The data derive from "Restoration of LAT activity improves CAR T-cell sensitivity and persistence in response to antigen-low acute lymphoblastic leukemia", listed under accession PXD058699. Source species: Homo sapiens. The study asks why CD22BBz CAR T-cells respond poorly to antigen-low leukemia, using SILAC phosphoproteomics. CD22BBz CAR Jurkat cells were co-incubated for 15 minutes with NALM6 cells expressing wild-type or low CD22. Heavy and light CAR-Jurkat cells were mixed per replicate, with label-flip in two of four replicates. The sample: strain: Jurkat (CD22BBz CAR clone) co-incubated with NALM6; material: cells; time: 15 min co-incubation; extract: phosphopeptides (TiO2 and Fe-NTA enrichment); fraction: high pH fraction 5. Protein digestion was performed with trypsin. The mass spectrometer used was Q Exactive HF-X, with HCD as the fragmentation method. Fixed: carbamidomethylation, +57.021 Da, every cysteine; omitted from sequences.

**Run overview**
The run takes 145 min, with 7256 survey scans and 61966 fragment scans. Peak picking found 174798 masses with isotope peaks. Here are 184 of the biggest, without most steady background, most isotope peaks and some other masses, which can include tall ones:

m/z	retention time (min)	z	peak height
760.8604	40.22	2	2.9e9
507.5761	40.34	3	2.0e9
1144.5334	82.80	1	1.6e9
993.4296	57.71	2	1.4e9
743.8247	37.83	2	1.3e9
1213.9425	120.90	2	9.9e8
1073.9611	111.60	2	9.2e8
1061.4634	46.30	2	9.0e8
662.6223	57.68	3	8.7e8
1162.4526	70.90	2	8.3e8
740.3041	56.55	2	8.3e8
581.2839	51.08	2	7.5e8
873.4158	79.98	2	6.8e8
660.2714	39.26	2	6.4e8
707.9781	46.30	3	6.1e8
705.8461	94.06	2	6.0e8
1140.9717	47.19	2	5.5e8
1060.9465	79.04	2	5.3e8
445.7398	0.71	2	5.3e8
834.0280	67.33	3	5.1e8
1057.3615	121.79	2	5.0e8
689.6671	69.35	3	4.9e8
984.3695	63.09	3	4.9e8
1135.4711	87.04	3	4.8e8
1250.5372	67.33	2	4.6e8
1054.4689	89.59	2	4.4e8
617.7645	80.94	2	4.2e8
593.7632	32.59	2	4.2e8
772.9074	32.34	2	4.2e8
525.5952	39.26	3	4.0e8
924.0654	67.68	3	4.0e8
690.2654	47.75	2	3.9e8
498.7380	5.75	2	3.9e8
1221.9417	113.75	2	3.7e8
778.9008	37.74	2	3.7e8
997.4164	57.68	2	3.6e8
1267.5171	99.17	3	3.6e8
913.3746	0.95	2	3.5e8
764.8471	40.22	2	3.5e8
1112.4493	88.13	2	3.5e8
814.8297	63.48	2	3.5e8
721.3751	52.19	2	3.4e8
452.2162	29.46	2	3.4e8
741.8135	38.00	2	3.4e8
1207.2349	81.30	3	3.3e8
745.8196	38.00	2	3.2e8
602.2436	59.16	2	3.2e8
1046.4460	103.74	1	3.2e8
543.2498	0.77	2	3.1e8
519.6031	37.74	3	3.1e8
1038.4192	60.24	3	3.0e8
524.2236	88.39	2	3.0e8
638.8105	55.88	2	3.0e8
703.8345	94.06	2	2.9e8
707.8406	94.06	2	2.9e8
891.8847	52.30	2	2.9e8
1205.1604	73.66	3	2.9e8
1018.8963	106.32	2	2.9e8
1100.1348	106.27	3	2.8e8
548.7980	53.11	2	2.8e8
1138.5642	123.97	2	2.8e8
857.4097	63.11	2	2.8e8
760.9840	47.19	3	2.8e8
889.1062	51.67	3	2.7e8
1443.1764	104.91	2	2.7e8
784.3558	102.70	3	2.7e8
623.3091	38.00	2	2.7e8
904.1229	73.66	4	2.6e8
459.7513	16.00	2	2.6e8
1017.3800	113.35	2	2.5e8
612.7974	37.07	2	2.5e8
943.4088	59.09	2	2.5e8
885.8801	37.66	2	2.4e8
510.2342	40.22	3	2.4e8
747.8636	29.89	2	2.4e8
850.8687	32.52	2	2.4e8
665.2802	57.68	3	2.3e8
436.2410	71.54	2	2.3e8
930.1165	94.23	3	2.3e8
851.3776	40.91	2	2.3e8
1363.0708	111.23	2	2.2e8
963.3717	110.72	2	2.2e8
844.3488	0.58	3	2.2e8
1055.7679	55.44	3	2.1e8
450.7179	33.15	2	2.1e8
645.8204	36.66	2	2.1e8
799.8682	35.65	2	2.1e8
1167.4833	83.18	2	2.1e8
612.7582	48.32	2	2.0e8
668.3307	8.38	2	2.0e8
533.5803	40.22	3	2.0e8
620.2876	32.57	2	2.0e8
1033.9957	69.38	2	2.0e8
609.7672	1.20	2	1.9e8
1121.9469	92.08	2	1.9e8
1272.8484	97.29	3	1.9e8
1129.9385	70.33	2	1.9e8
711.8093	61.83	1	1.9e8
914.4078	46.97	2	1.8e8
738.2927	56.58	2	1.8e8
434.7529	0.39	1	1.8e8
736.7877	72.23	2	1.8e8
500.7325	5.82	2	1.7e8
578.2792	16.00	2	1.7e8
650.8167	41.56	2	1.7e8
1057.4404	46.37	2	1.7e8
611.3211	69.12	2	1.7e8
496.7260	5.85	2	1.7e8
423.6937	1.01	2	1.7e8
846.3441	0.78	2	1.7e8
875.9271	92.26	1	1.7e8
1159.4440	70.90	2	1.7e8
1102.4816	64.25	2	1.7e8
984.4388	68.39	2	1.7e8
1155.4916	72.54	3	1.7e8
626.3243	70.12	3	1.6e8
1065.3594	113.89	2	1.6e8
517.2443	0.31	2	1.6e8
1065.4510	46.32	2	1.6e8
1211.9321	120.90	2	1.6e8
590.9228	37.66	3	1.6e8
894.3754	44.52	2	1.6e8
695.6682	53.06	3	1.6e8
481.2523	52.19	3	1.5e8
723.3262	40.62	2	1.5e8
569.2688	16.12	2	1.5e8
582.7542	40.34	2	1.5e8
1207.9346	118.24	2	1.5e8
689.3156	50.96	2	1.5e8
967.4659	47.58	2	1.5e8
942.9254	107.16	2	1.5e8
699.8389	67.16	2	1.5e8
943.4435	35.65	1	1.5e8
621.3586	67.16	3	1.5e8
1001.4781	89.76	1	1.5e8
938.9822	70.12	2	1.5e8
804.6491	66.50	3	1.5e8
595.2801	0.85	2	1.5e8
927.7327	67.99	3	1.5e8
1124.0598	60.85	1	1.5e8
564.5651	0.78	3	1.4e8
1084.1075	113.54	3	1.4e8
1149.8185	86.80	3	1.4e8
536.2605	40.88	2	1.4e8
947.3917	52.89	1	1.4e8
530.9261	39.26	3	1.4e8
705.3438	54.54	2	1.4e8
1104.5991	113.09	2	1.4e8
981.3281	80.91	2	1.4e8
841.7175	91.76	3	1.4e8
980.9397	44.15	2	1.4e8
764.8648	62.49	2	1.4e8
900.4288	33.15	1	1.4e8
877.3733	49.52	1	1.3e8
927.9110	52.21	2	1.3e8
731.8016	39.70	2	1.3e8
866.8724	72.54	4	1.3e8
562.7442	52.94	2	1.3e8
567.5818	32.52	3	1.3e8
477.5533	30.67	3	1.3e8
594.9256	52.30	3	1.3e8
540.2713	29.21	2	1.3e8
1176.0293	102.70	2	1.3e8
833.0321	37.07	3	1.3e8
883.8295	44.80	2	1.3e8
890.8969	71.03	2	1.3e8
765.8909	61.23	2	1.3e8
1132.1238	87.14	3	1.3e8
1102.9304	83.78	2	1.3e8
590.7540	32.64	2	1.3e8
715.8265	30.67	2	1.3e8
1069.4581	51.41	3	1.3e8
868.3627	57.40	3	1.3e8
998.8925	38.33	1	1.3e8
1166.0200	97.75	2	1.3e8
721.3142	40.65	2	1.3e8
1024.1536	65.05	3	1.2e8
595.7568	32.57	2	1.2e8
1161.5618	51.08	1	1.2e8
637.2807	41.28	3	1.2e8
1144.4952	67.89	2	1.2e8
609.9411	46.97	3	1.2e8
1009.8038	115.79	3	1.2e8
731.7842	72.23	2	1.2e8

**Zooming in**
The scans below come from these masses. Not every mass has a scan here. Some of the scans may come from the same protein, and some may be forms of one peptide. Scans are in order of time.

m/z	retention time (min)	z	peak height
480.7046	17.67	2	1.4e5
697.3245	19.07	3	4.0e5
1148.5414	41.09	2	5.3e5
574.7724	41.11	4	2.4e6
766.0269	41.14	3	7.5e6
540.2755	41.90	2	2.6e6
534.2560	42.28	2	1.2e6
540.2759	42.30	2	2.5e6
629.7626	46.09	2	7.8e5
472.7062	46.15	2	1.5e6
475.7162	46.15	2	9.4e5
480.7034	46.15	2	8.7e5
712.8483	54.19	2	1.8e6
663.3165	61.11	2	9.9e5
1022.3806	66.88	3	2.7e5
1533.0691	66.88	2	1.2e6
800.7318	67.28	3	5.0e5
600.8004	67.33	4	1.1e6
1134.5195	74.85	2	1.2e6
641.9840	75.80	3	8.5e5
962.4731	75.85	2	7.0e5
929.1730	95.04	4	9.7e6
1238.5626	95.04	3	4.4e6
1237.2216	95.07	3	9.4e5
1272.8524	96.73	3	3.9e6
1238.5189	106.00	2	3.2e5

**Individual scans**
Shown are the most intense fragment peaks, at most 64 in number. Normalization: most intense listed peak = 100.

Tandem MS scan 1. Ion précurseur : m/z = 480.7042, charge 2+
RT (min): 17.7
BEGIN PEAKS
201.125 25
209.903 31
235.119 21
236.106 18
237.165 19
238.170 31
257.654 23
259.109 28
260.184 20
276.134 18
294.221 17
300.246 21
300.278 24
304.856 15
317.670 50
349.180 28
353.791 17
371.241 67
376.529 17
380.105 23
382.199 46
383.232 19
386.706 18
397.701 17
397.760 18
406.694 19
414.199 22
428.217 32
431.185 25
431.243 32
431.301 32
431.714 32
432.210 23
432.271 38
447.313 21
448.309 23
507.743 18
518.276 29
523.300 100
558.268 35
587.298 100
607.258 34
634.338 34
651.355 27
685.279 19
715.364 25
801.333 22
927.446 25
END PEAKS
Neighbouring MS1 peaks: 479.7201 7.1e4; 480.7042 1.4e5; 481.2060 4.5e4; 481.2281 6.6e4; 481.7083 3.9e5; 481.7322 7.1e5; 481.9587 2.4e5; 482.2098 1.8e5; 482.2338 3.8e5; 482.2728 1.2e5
Annotation: 259.109 -> b2-17, 276.134 -> b2, 371.241 -> y3, 431.714 -> prec-98^2, 518.276 -> y4, 587.298 -> y5-98, 685.279 -> y5, 715.364 -> y6-98
Plausible peptides:
1. FQS(+79.97)M(+15.99)PVR: confident
Source protein: M-phase inducer phosphatase 2 (CDC25B, P30305)

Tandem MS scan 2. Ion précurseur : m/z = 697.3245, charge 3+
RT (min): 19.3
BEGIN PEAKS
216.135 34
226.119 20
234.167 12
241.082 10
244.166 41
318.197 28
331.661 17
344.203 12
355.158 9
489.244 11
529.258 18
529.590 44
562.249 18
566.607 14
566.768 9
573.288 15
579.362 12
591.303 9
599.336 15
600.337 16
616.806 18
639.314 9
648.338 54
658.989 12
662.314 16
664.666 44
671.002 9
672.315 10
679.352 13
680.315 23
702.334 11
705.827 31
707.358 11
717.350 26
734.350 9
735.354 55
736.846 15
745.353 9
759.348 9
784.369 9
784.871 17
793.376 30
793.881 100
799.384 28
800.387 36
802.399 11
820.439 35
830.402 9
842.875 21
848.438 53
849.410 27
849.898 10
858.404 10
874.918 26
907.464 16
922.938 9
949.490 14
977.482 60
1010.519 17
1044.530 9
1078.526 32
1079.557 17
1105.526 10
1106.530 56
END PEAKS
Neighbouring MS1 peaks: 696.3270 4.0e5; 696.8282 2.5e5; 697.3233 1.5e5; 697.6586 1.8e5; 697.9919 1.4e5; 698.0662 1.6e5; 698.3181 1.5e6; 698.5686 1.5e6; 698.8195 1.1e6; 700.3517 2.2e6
Annotation: 244.166 -> y2, 331.661 -> b5-18^2, 562.249 -> b4-17, 566.768 -> b9^2, 573.288 -> y5, 662.314 -> b5-18, 664.666 -> prec-98^3, 680.315 -> b5, 702.334 -> y6, 705.827 -> y12^2, 759.348 -> b12^2, 830.402 -> y7, 874.918 -> b15-98^2
Plausible peptides:
1. RRS(+79.97)VTPPEEQQEAEEPK: tentative
2. RRSVT(+79.97)PPEEQQEAEEPK: tentative
Same sequence; the site is what is uncertain.
Source protein: M-phase inducer phosphatase 2 (CDC25B, P30305)

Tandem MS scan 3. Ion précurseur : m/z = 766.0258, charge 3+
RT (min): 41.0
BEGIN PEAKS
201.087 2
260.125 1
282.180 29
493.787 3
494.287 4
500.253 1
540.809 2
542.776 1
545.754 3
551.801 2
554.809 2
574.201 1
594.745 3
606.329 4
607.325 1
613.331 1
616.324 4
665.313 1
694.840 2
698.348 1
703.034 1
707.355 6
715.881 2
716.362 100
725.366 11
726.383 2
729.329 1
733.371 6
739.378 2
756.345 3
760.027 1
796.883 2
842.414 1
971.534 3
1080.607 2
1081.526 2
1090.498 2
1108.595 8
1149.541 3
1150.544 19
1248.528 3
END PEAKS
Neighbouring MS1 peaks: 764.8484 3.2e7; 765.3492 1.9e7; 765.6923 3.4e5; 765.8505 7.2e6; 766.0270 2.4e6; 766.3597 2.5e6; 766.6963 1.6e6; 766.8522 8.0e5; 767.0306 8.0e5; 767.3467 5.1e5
Annotation: 260.125 -> y3, 545.754 -> y11-98^2, 554.809 -> b11^2, 594.745 -> y11^2, 606.329 -> y6, 733.371 -> prec-98^3, 760.027 -> prec-18^3, 796.883 -> b16-98^2, 971.534 -> b10, 1080.607 -> a11, 1090.498 -> y11-98, 1108.595 -> b11
Plausible peptides:
1. GNLELR(+6.02)PGGAHPGTCS(+79.97)PSR(+6.02)PGS: tentative
2. GNLELR(+6.02)PGGAHPGT(+79.97)CSPSR(+6.02)PGS: doubtful
Same sequence; the site is what is uncertain.
Source protein: CDK5 regulatory subunit-associated protein 2 (CDK5RAP2, Q96SN8), if the peptide is right

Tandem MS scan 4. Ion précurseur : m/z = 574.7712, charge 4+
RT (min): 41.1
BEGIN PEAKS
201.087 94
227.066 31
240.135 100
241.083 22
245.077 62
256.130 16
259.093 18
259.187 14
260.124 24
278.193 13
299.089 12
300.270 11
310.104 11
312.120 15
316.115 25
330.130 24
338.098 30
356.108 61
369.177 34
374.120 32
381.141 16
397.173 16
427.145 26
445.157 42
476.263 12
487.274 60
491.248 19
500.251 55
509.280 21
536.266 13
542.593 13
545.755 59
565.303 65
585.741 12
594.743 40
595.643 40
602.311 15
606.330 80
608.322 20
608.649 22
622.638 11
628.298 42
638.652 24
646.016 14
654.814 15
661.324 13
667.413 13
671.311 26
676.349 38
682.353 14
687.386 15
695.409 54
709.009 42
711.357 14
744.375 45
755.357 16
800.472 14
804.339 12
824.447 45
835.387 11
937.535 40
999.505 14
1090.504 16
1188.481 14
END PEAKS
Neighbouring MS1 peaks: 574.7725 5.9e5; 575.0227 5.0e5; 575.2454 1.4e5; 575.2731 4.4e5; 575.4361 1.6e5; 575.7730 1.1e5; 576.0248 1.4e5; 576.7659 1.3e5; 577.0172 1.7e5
Annotation: 256.130 -> PGT internal, 260.124 -> y3, 397.173 -> b4-17, 509.280 -> y5, 545.755 -> y11-98^2, 585.741 -> y11-18^2, 594.743 -> y11^2, 606.330 -> y6, 628.298 -> y18^3, 671.311 -> y19^3, 709.009 -> y20^3, 755.357 -> y16-98^2, 804.339 -> y16^2, 835.387 -> y8-98, 1090.504 -> y11-98, 1188.481 -> y11
Plausible peptides:
1. GNLELR(+6.02)PGGAHPGTCS(+79.97)PSR(+6.02)PGS: fairly confident
Source protein: CDK5 regulatory subunit-associated protein 2 (CDK5RAP2, Q96SN8)

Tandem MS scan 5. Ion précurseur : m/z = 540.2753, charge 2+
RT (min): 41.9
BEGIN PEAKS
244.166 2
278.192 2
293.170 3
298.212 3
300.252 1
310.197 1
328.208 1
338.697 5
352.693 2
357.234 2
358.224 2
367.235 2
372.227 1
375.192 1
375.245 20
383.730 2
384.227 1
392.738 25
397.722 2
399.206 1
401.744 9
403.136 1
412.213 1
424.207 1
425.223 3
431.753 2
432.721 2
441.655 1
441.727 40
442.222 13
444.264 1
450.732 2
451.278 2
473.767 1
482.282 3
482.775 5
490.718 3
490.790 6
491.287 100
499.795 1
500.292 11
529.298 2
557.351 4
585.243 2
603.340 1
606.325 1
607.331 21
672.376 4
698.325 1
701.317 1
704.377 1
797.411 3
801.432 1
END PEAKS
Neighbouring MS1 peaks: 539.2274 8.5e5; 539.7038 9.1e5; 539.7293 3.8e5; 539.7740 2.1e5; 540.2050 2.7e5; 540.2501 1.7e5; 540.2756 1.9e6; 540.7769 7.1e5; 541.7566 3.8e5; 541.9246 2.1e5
Annotation: 278.192 -> y2, 293.170 -> b2-17, 310.197 -> b2, 352.693 -> b6-98^2, 357.234 -> y3-18, 358.224 -> y3-17, 375.245 -> y3, 425.223 -> b3, 444.264 -> y4-98, 491.287 -> prec-98^2, 557.351 -> y5-98, 607.331 -> b5-98, 672.376 -> y6-98, 704.377 -> b6-98, 801.432 -> b7-98
Plausible peptides:
1. FR(+6.02)DLS(+79.97)PPR(+6.02): confident
Source protein: CDK5 regulatory subunit-associated protein 2 (CDK5RAP2, Q96SN8)

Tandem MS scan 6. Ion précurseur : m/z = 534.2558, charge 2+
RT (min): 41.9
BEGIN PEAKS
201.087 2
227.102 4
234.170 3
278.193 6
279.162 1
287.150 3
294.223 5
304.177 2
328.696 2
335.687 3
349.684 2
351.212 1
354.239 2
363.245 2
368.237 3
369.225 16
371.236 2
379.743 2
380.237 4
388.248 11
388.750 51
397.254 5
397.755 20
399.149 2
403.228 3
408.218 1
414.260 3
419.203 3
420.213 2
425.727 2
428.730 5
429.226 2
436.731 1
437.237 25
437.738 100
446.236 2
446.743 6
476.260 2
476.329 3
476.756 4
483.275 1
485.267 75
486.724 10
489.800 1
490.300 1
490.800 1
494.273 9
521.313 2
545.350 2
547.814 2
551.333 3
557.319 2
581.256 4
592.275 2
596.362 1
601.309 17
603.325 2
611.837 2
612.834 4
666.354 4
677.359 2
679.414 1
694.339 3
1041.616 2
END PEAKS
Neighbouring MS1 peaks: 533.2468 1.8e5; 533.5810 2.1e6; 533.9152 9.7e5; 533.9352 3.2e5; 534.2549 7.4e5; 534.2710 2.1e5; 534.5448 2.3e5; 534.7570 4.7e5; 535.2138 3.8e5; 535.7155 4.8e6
Annotation: 287.150 -> b2-17, 304.177 -> b2, 349.684 -> b6-98^2, 351.212 -> y3-18, 369.225 -> y3, 419.203 -> b3, 485.267 -> prec-98^2, 551.333 -> y5-98, 601.309 -> b5-98, 666.354 -> y6-98
Plausible peptides:
1. FRDLS(+79.97)PPR: confident
Source protein: CDK5 regulatory subunit-associated protein 2 (CDK5RAP2, Q96SN8)

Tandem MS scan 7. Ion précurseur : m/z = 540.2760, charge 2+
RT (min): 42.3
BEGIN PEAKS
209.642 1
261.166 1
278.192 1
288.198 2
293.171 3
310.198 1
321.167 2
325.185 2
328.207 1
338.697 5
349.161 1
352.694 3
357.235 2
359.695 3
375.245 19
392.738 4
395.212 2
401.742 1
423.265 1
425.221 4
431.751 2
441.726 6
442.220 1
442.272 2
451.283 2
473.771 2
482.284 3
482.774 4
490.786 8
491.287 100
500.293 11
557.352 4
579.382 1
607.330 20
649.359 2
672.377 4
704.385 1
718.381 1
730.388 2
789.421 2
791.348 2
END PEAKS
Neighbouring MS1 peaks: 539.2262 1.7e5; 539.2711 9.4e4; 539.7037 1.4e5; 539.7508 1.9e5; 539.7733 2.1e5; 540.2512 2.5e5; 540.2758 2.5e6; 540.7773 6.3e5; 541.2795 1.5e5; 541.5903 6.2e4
Same precursor as scan 5 and at about the same time. The peaks in common include scan 5's b2, b3, y2 and y3.
Annotation: 261.166 -> y2-17, 278.192 -> y2, 293.171 -> b2-17, 310.198 -> b2, 352.694 -> b6-98^2, 357.235 -> y3-18, 375.245 -> y3, 425.221 -> b3, 491.287 -> prec-98^2, 557.352 -> y5-98, 607.330 -> b5-98, 672.377 -> y6-98, 704.385 -> b6-98
Plausible peptides:
1. FR(+6.02)DLS(+79.97)PPR(+6.02): confident
Source protein: CDK5 regulatory subunit-associated protein 2 (CDK5RAP2, Q96SN8)

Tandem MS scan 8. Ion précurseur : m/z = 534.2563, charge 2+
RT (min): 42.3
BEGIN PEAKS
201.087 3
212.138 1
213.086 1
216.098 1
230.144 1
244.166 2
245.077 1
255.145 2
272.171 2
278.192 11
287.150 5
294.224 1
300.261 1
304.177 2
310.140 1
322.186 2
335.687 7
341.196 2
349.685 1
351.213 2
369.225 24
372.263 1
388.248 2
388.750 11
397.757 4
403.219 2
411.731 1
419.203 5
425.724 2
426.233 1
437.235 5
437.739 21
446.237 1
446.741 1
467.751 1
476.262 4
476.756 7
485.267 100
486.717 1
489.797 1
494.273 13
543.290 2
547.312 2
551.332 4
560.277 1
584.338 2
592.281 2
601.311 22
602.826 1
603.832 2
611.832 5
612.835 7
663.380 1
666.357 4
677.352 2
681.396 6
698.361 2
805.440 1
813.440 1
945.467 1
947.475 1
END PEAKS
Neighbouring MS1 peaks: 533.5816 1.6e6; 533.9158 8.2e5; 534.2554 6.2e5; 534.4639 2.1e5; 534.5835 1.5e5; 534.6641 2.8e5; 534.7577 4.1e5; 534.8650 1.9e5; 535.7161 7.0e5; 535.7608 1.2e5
The same precursor as scan 6 and at about the same time. The peaks in common include scan 6's b2, b3 and y3.
Annotation: 255.145 -> y2-17, 272.171 -> y2, 287.150 -> b2-17, 304.177 -> b2, 349.685 -> b6-98^2, 351.213 -> y3-18, 369.225 -> y3, 411.731 -> y7-98^2, 419.203 -> b3, 485.267 -> prec-98^2, 551.332 -> y5-98, 601.311 -> b5-98, 666.357 -> y6-98, 698.361 -> b6-98
Plausible peptides:
1. FRDLS(+79.97)PPR: confident
Source protein: CDK5 regulatory subunit-associated protein 2 (CDK5RAP2, Q96SN8)

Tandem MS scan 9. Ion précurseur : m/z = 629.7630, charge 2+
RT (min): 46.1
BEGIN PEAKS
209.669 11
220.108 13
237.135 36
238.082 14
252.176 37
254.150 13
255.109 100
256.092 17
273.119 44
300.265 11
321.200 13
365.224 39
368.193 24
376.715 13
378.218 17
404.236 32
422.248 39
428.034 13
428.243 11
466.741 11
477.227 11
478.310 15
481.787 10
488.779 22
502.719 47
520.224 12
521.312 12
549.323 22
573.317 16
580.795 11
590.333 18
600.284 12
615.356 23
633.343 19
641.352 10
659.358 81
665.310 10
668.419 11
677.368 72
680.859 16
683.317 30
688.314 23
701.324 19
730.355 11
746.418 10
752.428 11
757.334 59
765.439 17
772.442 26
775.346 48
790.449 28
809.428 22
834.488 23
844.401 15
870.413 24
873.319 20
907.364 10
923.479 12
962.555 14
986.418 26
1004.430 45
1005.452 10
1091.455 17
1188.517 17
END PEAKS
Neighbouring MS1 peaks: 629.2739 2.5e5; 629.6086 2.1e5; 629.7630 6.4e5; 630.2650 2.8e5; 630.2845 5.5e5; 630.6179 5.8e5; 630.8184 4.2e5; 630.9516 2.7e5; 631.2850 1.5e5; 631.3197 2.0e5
Annotation: 252.176 -> y2, 255.109 -> b3-18, 256.092 -> b3-17, 273.119 -> b3, 321.200 -> y3-98, 368.193 -> b4-18, 422.248 -> y4-98, 520.224 -> y4, 521.312 -> y5-98, 688.314 -> y6-98, 775.346 -> y7-98, 873.319 -> y7
Plausible peptides:
1. NGTLSS(+79.97)VTS(+79.97)AR(+6.02): fairly confident
2. NGTLS(+79.97)SVTS(+79.97)AR(+6.02): doubtful
Same sequence; the site is what is uncertain.
Source protein: Endothelial cell-selective adhesion molecule (ESAM, Q96AP7)

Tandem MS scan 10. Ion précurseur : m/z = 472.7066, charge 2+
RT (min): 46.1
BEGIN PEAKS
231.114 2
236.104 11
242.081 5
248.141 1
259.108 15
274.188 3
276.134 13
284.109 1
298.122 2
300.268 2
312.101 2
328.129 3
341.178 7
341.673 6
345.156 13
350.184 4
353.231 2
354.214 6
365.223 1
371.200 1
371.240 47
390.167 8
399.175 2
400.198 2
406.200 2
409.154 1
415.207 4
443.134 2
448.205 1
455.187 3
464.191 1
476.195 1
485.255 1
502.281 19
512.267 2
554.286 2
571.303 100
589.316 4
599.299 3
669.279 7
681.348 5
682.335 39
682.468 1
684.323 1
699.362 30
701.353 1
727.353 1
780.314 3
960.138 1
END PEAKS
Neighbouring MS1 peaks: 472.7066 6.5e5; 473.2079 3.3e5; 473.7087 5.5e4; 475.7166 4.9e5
Against scan 1, this peptide measures about 16.00 Da lighter. The peaks in common include scan 1's b2 and y3. Shifted by that mass: scan 1's y4 to 502.281, y5 to 669.279.
Annotation: 248.141 -> a2, 259.108 -> b2-17, 274.188 -> y2, 276.134 -> b2, 345.156 -> b3-98, 350.184 -> y6-98^2, 353.231 -> y3-18, 354.214 -> y3-17, 371.240 -> y3, 390.167 -> y6-18^2, 399.175 -> y6^2, 443.134 -> b3, 464.191 -> prec-17^2, 476.195 -> b4-98, 485.255 -> y4-17, 502.281 -> y4, 571.303 -> y5-98, 669.279 -> y5, 699.362 -> y6-98, 780.314 -> y6-17
Plausible peptides:
1. FQS(+79.97)MPVR: confident
Source protein: M-phase inducer phosphatase 2 (CDC25B, P30305)

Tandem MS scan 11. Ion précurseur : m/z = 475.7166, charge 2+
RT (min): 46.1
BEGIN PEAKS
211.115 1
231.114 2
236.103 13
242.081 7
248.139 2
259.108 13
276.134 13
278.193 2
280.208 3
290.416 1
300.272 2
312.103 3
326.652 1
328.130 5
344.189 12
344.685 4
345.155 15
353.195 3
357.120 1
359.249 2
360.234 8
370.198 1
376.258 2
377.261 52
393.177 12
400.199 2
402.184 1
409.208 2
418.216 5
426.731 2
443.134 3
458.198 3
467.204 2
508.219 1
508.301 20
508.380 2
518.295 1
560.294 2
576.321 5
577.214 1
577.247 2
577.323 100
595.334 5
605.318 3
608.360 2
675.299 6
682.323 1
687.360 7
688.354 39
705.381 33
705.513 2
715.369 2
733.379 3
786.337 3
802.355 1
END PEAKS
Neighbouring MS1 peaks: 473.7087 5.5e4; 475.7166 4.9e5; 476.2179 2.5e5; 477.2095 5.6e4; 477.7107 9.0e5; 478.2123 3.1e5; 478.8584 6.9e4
Compared with scan 10, this peptide measures about 6.02 Da heavier. Shared peaks include scan 10's b2 and b3. Shifted by that mass, divided by the ion's charge: that scan's y2 to 280.208, y3 to 377.261, y4 to 508.301, y5 to 675.299, y6^2 to 402.184.
Annotation: 248.139 -> a2, 259.108 -> b2-17, 276.134 -> b2, 280.208 -> y2, 345.155 -> b3-98, 353.195 -> y6-98^2, 359.249 -> y3-18, 360.234 -> y3-17, 377.261 -> y3, 393.177 -> y6-18^2, 402.184 -> y6^2, 426.731 -> prec-98^2, 443.134 -> b3, 467.204 -> prec-17^2, 508.301 -> y4, 577.323 -> y5-98, 675.299 -> y5, 705.381 -> y6-98, 786.337 -> y6-17
Plausible peptides:
1. FQS(+79.97)MPVR(+6.02): confident
Source protein: M-phase inducer phosphatase 2 (CDC25B, P30305)

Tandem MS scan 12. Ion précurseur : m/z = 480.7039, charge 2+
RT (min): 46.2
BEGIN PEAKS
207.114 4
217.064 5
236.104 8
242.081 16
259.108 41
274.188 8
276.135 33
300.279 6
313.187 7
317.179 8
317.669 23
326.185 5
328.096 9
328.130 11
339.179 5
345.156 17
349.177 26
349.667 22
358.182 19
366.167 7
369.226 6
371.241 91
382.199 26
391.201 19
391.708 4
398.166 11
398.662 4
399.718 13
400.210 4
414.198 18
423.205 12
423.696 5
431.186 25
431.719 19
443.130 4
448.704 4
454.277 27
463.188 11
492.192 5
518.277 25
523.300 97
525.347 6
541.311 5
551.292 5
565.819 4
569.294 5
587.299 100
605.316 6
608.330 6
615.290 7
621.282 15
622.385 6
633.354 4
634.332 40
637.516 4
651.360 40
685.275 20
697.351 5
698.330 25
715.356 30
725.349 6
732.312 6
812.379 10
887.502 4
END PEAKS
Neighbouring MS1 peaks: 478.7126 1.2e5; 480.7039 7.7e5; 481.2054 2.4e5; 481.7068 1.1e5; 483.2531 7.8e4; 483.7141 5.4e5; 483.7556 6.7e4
The same precursor as scan 1, but 28 min later. The peaks in common include that scan's b2, y3, y4 and y5.
Annotation: 259.108 -> b2-17, 274.188 -> y2, 276.135 -> b2, 345.156 -> b3-98, 358.182 -> y6-98^2, 371.241 -> y3, 398.166 -> y6-18^2, 398.662 -> y6-17^2, 431.719 -> prec-98^2, 443.130 -> b3, 448.704 -> prec-64^2, 454.277 -> y4-64, 492.192 -> b4-98, 518.277 -> y4, 587.299 -> y5-98, 685.275 -> y5, 715.356 -> y6-98
Plausible peptides:
1. FQS(+79.97)M(+15.99)PVR: confident
Source protein: M-phase inducer phosphatase 2 (CDC25B, P30305)

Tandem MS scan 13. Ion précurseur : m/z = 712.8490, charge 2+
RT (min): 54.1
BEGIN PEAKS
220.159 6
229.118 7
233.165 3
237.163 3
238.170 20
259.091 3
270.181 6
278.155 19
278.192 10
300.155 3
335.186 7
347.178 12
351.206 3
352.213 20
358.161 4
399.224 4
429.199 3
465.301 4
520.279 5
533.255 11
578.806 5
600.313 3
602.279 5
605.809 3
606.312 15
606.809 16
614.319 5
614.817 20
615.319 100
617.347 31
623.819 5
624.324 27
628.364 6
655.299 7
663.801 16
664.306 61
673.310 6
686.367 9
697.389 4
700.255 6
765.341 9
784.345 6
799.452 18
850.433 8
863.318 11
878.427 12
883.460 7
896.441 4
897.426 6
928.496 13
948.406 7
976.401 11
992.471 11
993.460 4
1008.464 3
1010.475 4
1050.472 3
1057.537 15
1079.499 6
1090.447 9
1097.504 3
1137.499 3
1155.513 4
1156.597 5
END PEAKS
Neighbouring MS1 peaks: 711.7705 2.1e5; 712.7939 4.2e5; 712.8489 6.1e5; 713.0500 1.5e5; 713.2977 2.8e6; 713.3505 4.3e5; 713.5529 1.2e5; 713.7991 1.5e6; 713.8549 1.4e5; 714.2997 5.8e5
Annotation: 270.181 -> b3, 278.192 -> y2, 300.155 -> AVE internal, 358.161 -> VEE internal, 399.224 -> b4, 429.199 -> AVEE internal, 578.806 -> y11-98^2, 614.319 -> y12-98^2, 617.347 -> y6, 686.367 -> y7-98, 784.345 -> y7, 799.452 -> y8-98, 897.426 -> y8, 928.496 -> y9-98, 1008.464 -> y9-18, 1057.537 -> y10-98, 1137.499 -> y10-18, 1155.513 -> y10, 1156.597 -> y11-98
Plausible peptides:
1. VAVEELS(+79.97)PGGQPR(+6.02): confident
Source protein: ATP-dependent DNA helicase PIF1 (PIF1, Q9H611)

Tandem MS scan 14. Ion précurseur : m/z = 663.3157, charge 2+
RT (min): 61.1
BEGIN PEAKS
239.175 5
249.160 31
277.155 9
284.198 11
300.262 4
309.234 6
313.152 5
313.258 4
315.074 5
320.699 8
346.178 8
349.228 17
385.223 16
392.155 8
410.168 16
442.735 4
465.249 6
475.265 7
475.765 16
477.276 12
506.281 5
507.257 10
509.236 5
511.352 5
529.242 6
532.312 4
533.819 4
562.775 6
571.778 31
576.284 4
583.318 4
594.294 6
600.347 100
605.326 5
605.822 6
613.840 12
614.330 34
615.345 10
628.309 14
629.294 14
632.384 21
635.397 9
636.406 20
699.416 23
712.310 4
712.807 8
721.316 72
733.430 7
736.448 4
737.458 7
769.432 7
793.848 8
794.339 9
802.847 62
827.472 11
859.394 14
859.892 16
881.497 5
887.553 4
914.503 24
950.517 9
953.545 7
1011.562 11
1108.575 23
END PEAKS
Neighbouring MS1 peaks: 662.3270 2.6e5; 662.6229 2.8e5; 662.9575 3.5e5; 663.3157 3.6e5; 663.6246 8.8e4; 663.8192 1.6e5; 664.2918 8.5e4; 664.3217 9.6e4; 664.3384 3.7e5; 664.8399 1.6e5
Annotation: 313.152 -> PSQ internal, 315.074 -> b2, 506.281 -> y9^2, 529.242 -> b5-98, 583.318 -> y5-17, 600.347 -> y5, 614.330 -> prec-98^2, 628.309 -> b6-98, 699.416 -> y6, 827.472 -> y7, 914.503 -> y8, 1011.562 -> y9
Plausible peptides:
1. FS(+79.97)PSQVPVQTR: confident
Source protein: Calmodulin-regulated spectrin-associated protein 3 (CAMSAP3, Q9P1Y5)

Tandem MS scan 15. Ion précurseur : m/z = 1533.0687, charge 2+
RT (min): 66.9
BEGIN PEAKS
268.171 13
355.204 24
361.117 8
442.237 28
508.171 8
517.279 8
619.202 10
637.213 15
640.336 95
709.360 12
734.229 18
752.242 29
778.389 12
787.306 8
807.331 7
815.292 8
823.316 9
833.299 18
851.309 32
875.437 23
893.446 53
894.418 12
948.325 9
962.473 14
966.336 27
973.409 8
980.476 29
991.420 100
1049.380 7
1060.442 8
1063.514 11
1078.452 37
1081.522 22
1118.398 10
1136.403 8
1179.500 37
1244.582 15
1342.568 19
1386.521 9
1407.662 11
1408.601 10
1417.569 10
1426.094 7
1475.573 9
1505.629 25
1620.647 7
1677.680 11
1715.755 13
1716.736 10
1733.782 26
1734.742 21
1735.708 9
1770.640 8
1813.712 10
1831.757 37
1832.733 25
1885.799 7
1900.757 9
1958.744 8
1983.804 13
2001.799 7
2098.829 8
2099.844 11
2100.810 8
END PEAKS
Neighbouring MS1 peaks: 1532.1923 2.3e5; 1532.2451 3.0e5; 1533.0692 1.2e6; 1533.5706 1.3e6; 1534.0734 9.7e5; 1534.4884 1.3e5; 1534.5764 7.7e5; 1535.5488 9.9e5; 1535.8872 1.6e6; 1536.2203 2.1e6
Annotation: 268.171 -> y2, 355.204 -> y3, 361.117 -> b4-18, 442.237 -> y4, 508.171 -> b5, 619.202 -> b6-18, 637.213 -> b6, 640.336 -> y6, 709.360 -> y7-98, 734.229 -> b7-18, 752.242 -> b7, 787.306 -> b8-64, 807.331 -> y7, 823.316 -> a8, 833.299 -> b8-18, 851.309 -> b8, 893.446 -> y9-98, 948.325 -> b9-18, 966.336 -> b9, 973.409 -> y9-18, 980.476 -> y10-98, 991.420 -> y9, 1049.380 -> b10-18, 1060.442 -> y10-18, 1078.452 -> y10, 1081.522 -> y11-98, 1136.403 -> b11-98, 1179.500 -> y11, 1244.582 -> y12-98, 1342.568 -> y12, 1407.662 -> y13-98, 1505.629 -> y13, 1620.647 -> y14, 1677.680 -> y15, 1733.782 -> y17-98, 1831.757 -> y17, 1900.757 -> y18-98
Plausible peptides:
1. SGSM(+15.99)EEDVDTS(+79.97)PGGDYYTSPSS(+79.97)PTSSSR(+6.02): fairly confident
Source protein: Nuclear factor 1 C-type (NFIC, P08651)

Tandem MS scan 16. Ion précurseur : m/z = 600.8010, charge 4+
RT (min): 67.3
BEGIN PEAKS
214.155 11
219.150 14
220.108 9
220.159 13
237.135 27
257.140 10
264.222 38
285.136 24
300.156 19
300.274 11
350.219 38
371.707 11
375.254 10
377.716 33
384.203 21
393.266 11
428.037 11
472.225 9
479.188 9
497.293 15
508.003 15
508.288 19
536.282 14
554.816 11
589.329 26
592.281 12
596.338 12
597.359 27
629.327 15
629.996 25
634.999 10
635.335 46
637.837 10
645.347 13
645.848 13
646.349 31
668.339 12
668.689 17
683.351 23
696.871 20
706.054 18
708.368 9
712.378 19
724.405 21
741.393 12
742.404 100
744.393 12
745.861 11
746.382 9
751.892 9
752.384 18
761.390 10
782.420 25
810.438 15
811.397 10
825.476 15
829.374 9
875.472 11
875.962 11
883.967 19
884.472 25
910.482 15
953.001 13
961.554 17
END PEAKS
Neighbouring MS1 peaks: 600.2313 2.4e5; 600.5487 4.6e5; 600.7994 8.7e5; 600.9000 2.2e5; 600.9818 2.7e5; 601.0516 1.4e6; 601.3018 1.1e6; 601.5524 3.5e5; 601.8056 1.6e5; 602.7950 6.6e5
Annotation: 220.159 -> SK(+4.03) internal, 237.135 -> VH internal, 257.140 -> HF-28 internal, 264.222 -> y2, 285.136 -> HF internal, 300.156 -> b3, 350.219 -> LVH internal, 371.707 -> y6^2, 375.254 -> y3-18, 384.203 -> VHF internal, 393.266 -> y3, 479.188 -> PHDE internal, 508.288 -> y4, 536.282 -> b5, 554.816 -> y9^2, 589.329 -> y10-98^2, 645.347 -> y5, 646.349 -> y11-98^2, 683.351 -> b6, 696.871 -> y12-98^2, 742.404 -> y6, 745.861 -> y12^2, 782.420 -> b7, 810.438 -> y14-98^2, 883.967 -> y15-98^2, 884.472 -> y15-98^2+i, 910.482 -> b8, 961.554 -> y8
Plausible peptides:
1. GELVHFVQTNS(+79.97)FSK(+4.03)PHDELK(+4.03): fairly confident
Source protein: CDK5 regulatory subunit-associated protein 2 (CDK5RAP2, Q96SN8)

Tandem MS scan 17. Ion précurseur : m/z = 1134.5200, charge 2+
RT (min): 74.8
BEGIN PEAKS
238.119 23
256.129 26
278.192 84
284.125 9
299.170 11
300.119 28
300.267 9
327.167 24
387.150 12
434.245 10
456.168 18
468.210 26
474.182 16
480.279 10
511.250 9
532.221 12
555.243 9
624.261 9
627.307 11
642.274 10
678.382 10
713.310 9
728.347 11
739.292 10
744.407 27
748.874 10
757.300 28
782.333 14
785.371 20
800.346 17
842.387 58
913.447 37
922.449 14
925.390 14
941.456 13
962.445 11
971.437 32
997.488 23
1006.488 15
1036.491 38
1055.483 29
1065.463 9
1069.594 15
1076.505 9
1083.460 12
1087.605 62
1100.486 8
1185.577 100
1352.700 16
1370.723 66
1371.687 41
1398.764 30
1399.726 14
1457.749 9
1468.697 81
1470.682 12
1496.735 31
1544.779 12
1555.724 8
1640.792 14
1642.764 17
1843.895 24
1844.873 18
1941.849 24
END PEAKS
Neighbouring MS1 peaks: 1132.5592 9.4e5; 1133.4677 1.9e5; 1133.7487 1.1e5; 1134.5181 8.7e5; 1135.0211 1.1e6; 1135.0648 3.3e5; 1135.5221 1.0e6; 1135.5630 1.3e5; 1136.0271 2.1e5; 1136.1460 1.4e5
Annotation: 238.119 -> b3-18, 256.129 -> b3, 278.192 -> y2, 284.125 -> PGE internal, 299.170 -> a4, 300.119 -> PSD internal, 327.167 -> b4, 387.150 -> PSDS internal, 434.245 -> y4-98, 468.210 -> PAPSD internal, 474.182 -> PSDSS internal, 511.250 -> b6, 532.221 -> y4, 555.243 -> PAPSDS internal, 713.310 -> b8, 728.347 -> y6, 744.407 -> y8-98, 782.333 -> b9-18, 785.371 -> y7, 800.346 -> b9, 842.387 -> y8, 922.449 -> y19-98^2, 941.456 -> y9, 971.437 -> y19^2, 1006.488 -> y21-98^2, 1055.483 -> y21^2, 1083.460 -> b12, 1087.605 -> y11-98, 1185.577 -> y11, 1370.723 -> y14-98, 1457.749 -> y15-98, 1468.697 -> y14, 1544.779 -> y16-98, 1555.724 -> y15, 1642.764 -> y16, 1843.895 -> y19-98
Plausible peptides:
1. ASPAPSDSSPGEPFVGGPVSS(+79.97)PR(+6.02): fairly confident
2. ASPAPSDSSPGEPFVGGPVS(+79.97)SPR(+6.02): doubtful
Same sequence; the site is what is uncertain.
Source protein: PH domain leucine-rich repeat-containing protein phosphatase 1 (PHLPP1, O60346)

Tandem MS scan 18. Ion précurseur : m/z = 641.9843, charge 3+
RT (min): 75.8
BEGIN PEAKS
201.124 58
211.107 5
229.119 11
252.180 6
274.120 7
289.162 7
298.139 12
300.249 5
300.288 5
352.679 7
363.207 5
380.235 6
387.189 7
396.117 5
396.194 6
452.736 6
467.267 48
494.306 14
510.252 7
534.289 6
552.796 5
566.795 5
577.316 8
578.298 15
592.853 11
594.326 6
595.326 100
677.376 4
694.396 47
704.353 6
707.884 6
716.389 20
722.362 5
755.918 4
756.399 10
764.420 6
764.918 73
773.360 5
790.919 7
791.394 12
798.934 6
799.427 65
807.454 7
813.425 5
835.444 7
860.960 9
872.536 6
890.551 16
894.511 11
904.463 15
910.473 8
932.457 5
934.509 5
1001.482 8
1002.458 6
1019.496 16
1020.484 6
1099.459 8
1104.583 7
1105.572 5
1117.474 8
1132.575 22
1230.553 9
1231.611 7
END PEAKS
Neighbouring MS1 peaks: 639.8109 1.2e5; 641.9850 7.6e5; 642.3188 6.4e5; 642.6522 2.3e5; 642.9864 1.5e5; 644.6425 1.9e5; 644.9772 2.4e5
Annotation: 201.124 -> a2, 211.107 -> b2-18, 229.119 -> b2, 289.162 -> y5-18^2, 298.139 -> b3-98, 363.207 -> y3-17, 380.235 -> y3, 396.117 -> b3, 467.267 -> y4, 510.252 -> b9-98^2, 566.795 -> b10-98^2, 577.316 -> y5-18, 578.298 -> y5-17, 595.326 -> y5, 694.396 -> y6, 707.884 -> y12-17^2, 716.389 -> y12^2, 722.362 -> PPR(+6.02)YDS internal, 755.918 -> y13-18^2, 756.399 -> y13-17^2, 764.918 -> y13^2, 799.427 -> y14-98^2, 894.511 -> y8, 932.457 -> b8-98, 1019.496 -> b9-98, 1099.459 -> b9-18, 1117.474 -> b9, 1132.575 -> b10-98, 1230.553 -> b10
Plausible peptides:
1. DLS(+79.97)PPR(+6.02)YDSLVQSQAR(+6.02): confident
Source protein: CDK5 regulatory subunit-associated protein 2 (CDK5RAP2, Q96SN8)

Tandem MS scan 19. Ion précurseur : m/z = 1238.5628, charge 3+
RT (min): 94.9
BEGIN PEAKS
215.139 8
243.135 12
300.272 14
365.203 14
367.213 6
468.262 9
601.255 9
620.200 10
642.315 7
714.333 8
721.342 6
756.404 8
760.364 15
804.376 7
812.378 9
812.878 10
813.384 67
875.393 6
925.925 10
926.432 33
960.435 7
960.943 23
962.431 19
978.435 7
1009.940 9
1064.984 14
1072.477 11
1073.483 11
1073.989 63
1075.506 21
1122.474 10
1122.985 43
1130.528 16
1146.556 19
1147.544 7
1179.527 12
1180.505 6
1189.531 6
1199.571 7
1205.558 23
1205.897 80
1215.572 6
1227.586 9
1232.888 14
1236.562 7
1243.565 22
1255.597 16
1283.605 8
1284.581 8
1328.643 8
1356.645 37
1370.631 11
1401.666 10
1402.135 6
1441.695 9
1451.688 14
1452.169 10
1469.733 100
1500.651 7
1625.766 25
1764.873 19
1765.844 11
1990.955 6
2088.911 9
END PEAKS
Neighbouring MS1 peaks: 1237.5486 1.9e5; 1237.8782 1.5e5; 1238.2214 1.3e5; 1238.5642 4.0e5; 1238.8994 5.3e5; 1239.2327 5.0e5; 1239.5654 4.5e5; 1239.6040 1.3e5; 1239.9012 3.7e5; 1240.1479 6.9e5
Annotation: 215.139 -> a2, 243.135 -> b2, 367.213 -> y3, 468.262 -> y4, 601.255 -> b5, 620.200 -> PES(+79.97)PE internal, 642.315 -> y11^2, 714.333 -> b6, 721.342 -> y13^2, 760.364 -> y6, 804.376 -> y15-18^2, 813.384 -> y15^2, 875.393 -> y7, 926.432 -> y17^2, 960.435 -> b8-18, 960.943 -> y18-98^2, 962.431 -> y8, 978.435 -> b8, 1009.940 -> y18^2, 1073.989 -> y20-98^2, 1075.506 -> y9, 1122.985 -> y20^2, 1130.528 -> y21-98^2, 1146.556 -> y10, 1179.527 -> y21^2, 1205.897 -> prec-98^3, 1215.572 -> a10, 1232.888 -> prec-17^3, 1243.565 -> b10, 1255.597 -> y23-98^2, 1283.605 -> y11, 1284.581 -> b22^2, 1356.645 -> b11, 1370.631 -> y12, 1441.695 -> y13, 1469.733 -> b12, 1625.766 -> y15, 1764.873 -> b15-98, 1990.955 -> b17-98, 2088.911 -> b17
Plausible peptides:
1. IEEDNLTYQHLLPES(+79.97)PEPSASHALSDYETSEK(+4.03): confident
Source protein: CDK5 regulatory subunit-associated protein 2 (CDK5RAP2, Q96SN8)

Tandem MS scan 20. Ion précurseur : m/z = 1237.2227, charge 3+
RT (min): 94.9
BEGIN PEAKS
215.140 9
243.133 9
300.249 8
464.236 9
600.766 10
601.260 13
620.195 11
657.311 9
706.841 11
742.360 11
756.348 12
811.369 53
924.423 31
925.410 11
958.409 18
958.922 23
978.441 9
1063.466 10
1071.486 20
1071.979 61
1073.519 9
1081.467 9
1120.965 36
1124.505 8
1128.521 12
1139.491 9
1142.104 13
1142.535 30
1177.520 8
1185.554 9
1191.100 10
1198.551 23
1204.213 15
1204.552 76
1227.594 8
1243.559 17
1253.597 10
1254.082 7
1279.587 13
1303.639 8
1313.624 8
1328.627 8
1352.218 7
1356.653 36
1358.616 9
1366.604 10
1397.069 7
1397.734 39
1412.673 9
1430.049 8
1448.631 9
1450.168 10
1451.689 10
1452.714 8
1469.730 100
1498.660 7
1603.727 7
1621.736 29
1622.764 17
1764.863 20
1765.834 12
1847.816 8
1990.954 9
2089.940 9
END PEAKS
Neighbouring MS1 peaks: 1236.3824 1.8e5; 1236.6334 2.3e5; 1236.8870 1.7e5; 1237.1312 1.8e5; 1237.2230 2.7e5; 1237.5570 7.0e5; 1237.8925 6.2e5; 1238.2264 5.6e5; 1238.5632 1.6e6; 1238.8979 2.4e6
Relative to scan 19, this peptide measures about 4.02 Da lighter. The peaks in common include that scan's b2, b8, b10, b11 and b12. Moved by the same mass: scan 19's y4 to 464.236, y6 to 756.348, y8 to 958.409, y9 to 1071.486, y10 to 1142.535.
Annotation: 215.140 -> a2, 243.133 -> b2, 464.236 -> y4, 620.195 -> PES(+79.97)PE internal, 756.348 -> y6, 811.369 -> y15^2, 924.423 -> y17^2, 958.409 -> y8, 958.922 -> y18-98^2, 978.441 -> b8, 1071.486 -> y9, 1071.979 -> y20-98^2, 1120.965 -> y20^2, 1124.505 -> y10-18, 1128.521 -> y21-98^2, 1142.535 -> y10, 1177.520 -> y21^2, 1204.552 -> prec-98^3, 1243.559 -> b10, 1253.597 -> y23-98^2, 1279.587 -> y11, 1356.653 -> b11, 1366.604 -> y12, 1451.689 -> b12-18, 1452.714 -> b12-17, 1469.730 -> b12, 1498.660 -> y26^2, 1603.727 -> y15-18, 1621.736 -> y15, 1764.863 -> b15-98, 1847.816 -> y17, 1990.954 -> b17-98
Plausible peptides:
1. IEEDNLTYQHLLPES(+79.97)PEPSASHALSDYETSEK: confident
Source protein: CDK5 regulatory subunit-associated protein 2 (CDK5RAP2, Q96SN8)

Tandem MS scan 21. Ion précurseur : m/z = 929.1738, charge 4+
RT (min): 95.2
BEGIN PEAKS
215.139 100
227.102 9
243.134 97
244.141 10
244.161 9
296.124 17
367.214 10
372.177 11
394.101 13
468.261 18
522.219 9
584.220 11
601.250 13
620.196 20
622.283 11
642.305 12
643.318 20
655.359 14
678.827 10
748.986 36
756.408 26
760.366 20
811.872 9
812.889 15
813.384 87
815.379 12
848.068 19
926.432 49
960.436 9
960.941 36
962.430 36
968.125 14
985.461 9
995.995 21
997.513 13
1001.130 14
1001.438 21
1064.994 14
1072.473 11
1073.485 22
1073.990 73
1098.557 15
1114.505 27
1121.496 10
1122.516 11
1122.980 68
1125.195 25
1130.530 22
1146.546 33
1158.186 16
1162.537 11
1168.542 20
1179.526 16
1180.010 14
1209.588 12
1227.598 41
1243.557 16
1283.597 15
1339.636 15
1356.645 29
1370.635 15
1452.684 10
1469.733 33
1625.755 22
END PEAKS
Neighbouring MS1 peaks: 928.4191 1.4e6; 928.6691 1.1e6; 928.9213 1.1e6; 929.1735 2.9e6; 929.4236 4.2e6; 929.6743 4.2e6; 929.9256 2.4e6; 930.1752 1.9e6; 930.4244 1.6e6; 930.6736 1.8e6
The same neutral mass as scan 19, at another charge and at about the same time. Shared peaks include scan 19's y11, y11^2, y12, y15, y15^2, y17^2, y20^2 and y21^2.
Annotation: 215.139 -> a2, 227.102 -> PE internal, 243.134 -> b2, 367.214 -> y3, 372.177 -> b3, 394.101 -> PES(+79.97) internal, 468.261 -> y4, 584.220 -> b5-17, 601.250 -> b5, 620.196 -> PES(+79.97)PE internal, 622.283 -> b10^2, 642.305 -> y11^2, 678.827 -> b11^2, 748.986 -> y20^3, 760.366 -> y6, 813.384 -> y15^2, 815.379 -> b7, 926.432 -> y17^2, 960.436 -> b8-18, 960.941 -> y18-98^2, 962.430 -> y8, 1073.990 -> y20-98^2, 1122.980 -> y20^2, 1130.530 -> y21-98^2, 1146.546 -> y10, 1179.526 -> y21^2, 1243.557 -> b10, 1283.597 -> y11, 1356.645 -> b11, 1370.635 -> y12, 1452.684 -> b12-17, 1469.733 -> b12, 1625.755 -> y15
Plausible peptides:
1. IEEDNLTYQHLLPES(+79.97)PEPSASHALSDYETSEK(+4.03): confident
Source protein: CDK5 regulatory subunit-associated protein 2 (CDK5RAP2, Q96SN8)

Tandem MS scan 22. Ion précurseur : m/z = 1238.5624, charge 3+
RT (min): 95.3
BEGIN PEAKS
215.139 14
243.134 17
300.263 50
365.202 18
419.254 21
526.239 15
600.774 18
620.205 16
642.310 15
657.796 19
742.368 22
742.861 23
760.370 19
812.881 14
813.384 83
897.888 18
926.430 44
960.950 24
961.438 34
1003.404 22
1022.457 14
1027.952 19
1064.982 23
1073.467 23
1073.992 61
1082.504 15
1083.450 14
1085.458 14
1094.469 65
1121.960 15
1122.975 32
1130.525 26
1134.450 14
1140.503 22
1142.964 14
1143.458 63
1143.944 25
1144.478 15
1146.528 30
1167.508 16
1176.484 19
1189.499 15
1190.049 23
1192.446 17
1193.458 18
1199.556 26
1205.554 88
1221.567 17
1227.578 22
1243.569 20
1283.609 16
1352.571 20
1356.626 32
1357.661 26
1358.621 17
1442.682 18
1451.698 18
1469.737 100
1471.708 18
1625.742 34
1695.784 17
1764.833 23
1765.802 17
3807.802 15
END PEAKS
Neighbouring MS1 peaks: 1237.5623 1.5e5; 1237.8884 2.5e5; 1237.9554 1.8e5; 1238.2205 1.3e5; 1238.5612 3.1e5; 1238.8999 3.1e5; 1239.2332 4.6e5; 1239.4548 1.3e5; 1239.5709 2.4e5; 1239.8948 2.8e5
The same neutral mass as scan 21, at another charge and at about the same time. The peaks in common include that scan's y6, y10, y11, y11^2, y15, y15^2, y17^2 and y20^2.
Annotation: 215.139 -> a2, 243.134 -> b2, 642.310 -> y11^2, 742.368 -> y6-18, 760.370 -> y6, 813.384 -> y15^2, 926.430 -> y17^2, 960.950 -> y18-98^2, 1073.992 -> y20-98^2, 1122.975 -> y20^2, 1130.525 -> y21-98^2, 1146.528 -> y10, 1243.569 -> b10, 1283.609 -> y11, 1356.626 -> b11, 1451.698 -> b12-18, 1469.737 -> b12, 1625.742 -> y15, 1764.833 -> b15-98
Plausible peptides:
1. IEEDNLTYQHLLPES(+79.97)PEPSASHALSDYETSEK(+4.03): fairly confident
Source protein: CDK5 regulatory subunit-associated protein 2 (CDK5RAP2, Q96SN8)

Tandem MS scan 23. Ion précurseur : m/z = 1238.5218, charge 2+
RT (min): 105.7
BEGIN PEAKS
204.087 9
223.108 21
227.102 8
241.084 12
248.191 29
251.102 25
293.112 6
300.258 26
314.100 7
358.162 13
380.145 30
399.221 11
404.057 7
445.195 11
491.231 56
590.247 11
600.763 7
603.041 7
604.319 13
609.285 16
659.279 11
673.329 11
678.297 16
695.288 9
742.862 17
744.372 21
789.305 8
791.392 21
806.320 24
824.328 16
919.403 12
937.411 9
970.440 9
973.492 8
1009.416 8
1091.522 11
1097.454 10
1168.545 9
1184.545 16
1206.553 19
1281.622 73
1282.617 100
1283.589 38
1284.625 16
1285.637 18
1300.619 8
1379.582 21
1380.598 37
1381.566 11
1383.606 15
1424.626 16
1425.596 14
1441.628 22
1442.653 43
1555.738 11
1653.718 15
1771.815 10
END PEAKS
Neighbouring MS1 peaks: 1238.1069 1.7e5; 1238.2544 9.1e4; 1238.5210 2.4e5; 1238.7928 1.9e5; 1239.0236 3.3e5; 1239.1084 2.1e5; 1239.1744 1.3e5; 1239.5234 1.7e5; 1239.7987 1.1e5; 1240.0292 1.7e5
Annotation: 223.108 -> a2, 251.102 -> b2, 358.162 -> EID internal, 380.145 -> b3, 445.195 -> EIDS internal, 491.231 -> y4, 590.247 -> b5-18, 604.319 -> y5, 609.285 -> PPDDLA internal, 673.329 -> y6-98, 695.288 -> b6, 744.372 -> y7-98, 806.320 -> b7-18, 824.328 -> b7, 919.403 -> b8-18, 937.411 -> b8, 1097.454 -> b9, 1184.545 -> y11-98, 1281.622 -> y12-98, 1282.617 -> y12-98+i, 1379.582 -> y12, 1441.628 -> y13-98
Plausible peptides:
1. SYEIDSEICPPDDLAS(+79.97)LPSCK: confident
Source protein: CDK5 regulatory subunit-associated protein 2 (CDK5RAP2, Q96SN8)

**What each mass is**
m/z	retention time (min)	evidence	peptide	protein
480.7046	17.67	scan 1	FQS(+79.97)M(+15.99)PVR	CDC25B
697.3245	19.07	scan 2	RRS(+79.97)VTPPEEQQEAEEPK (site uncertain)	CDC25B
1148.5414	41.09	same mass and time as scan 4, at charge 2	GNLELR(+6.02)PGGAHPGTCS(+79.97)PSR(+6.02)PGS	CDK5RAP2
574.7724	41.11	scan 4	GNLELR(+6.02)PGGAHPGTCS(+79.97)PSR(+6.02)PGS	CDK5RAP2
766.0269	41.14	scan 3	GNLELR(+6.02)PGGAHPGTCS(+79.97)PSR(+6.02)PGS (uncertain)	CDK5RAP2, if the peptide is right
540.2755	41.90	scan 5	FR(+6.02)DLS(+79.97)PPR(+6.02)	CDK5RAP2
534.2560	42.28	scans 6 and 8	FRDLS(+79.97)PPR	CDK5RAP2
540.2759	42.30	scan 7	FR(+6.02)DLS(+79.97)PPR(+6.02)	CDK5RAP2
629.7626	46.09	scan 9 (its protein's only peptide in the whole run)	NGTLSS(+79.97)VTS(+79.97)AR(+6.02) (site uncertain)	ESAM (rests on one peptide)
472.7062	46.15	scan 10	FQS(+79.97)MPVR	CDC25B
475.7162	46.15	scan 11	FQS(+79.97)MPVR(+6.02)	CDC25B
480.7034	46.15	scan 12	FQS(+79.97)M(+15.99)PVR	CDC25B
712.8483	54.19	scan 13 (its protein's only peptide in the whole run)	VAVEELS(+79.97)PGGQPR(+6.02)	PIF1 (rests on one peptide)
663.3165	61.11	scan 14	FS(+79.97)PSQVPVQTR	CAMSAP3
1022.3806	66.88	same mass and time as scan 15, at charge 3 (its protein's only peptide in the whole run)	SGSM(+15.99)EEDVDTS(+79.97)PGGDYYTSPSS(+79.97)PTSSSR(+6.02)	NFIC (rests on one peptide)
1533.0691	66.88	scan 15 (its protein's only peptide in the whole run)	SGSM(+15.99)EEDVDTS(+79.97)PGGDYYTSPSS(+79.97)PTSSSR(+6.02)	NFIC (rests on one peptide)
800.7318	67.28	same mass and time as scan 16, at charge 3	GELVHFVQTNS(+79.97)FSK(+4.03)PHDELK(+4.03)	CDK5RAP2
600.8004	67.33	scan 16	GELVHFVQTNS(+79.97)FSK(+4.03)PHDELK(+4.03)	CDK5RAP2
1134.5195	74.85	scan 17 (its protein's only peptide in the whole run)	ASPAPSDSSPGEPFVGGPVSS(+79.97)PR(+6.02) (site uncertain)	PHLPP1 (rests on one peptide)
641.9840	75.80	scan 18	DLS(+79.97)PPR(+6.02)YDSLVQSQAR(+6.02)	CDK5RAP2
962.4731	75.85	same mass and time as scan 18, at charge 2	DLS(+79.97)PPR(+6.02)YDSLVQSQAR(+6.02)	CDK5RAP2
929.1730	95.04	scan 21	IEEDNLTYQHLLPES(+79.97)PEPSASHALSDYETSEK(+4.03)	CDK5RAP2
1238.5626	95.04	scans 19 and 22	IEEDNLTYQHLLPES(+79.97)PEPSASHALSDYETSEK(+4.03)	CDK5RAP2
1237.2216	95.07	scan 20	IEEDNLTYQHLLPES(+79.97)PEPSASHALSDYETSEK	CDK5RAP2
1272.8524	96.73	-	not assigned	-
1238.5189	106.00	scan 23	SYEIDSEICPPDDLAS(+79.97)LPSCK	CDK5RAP2

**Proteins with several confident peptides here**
- Scans 1, 2, 10, 11 and 12: 2 peptides of M-phase inducer phosphatase 2 (CDC25B, P30305). These scans cover residues 149-155 and 351-367 of its 580 residues.
- Scans 4, 5, 6, 7, 8, 16, 18, 19, 20, 21, 22 and 23: 6 peptides of CDK5 regulatory subunit-associated protein 2 (CDK5RAP2, Q96SN8). These scans cover residues 831-850, 1046-1066, 1234-1251, 1336-1367 and 1872-1893 of its 1893 residues. Scan 3 may belong here too.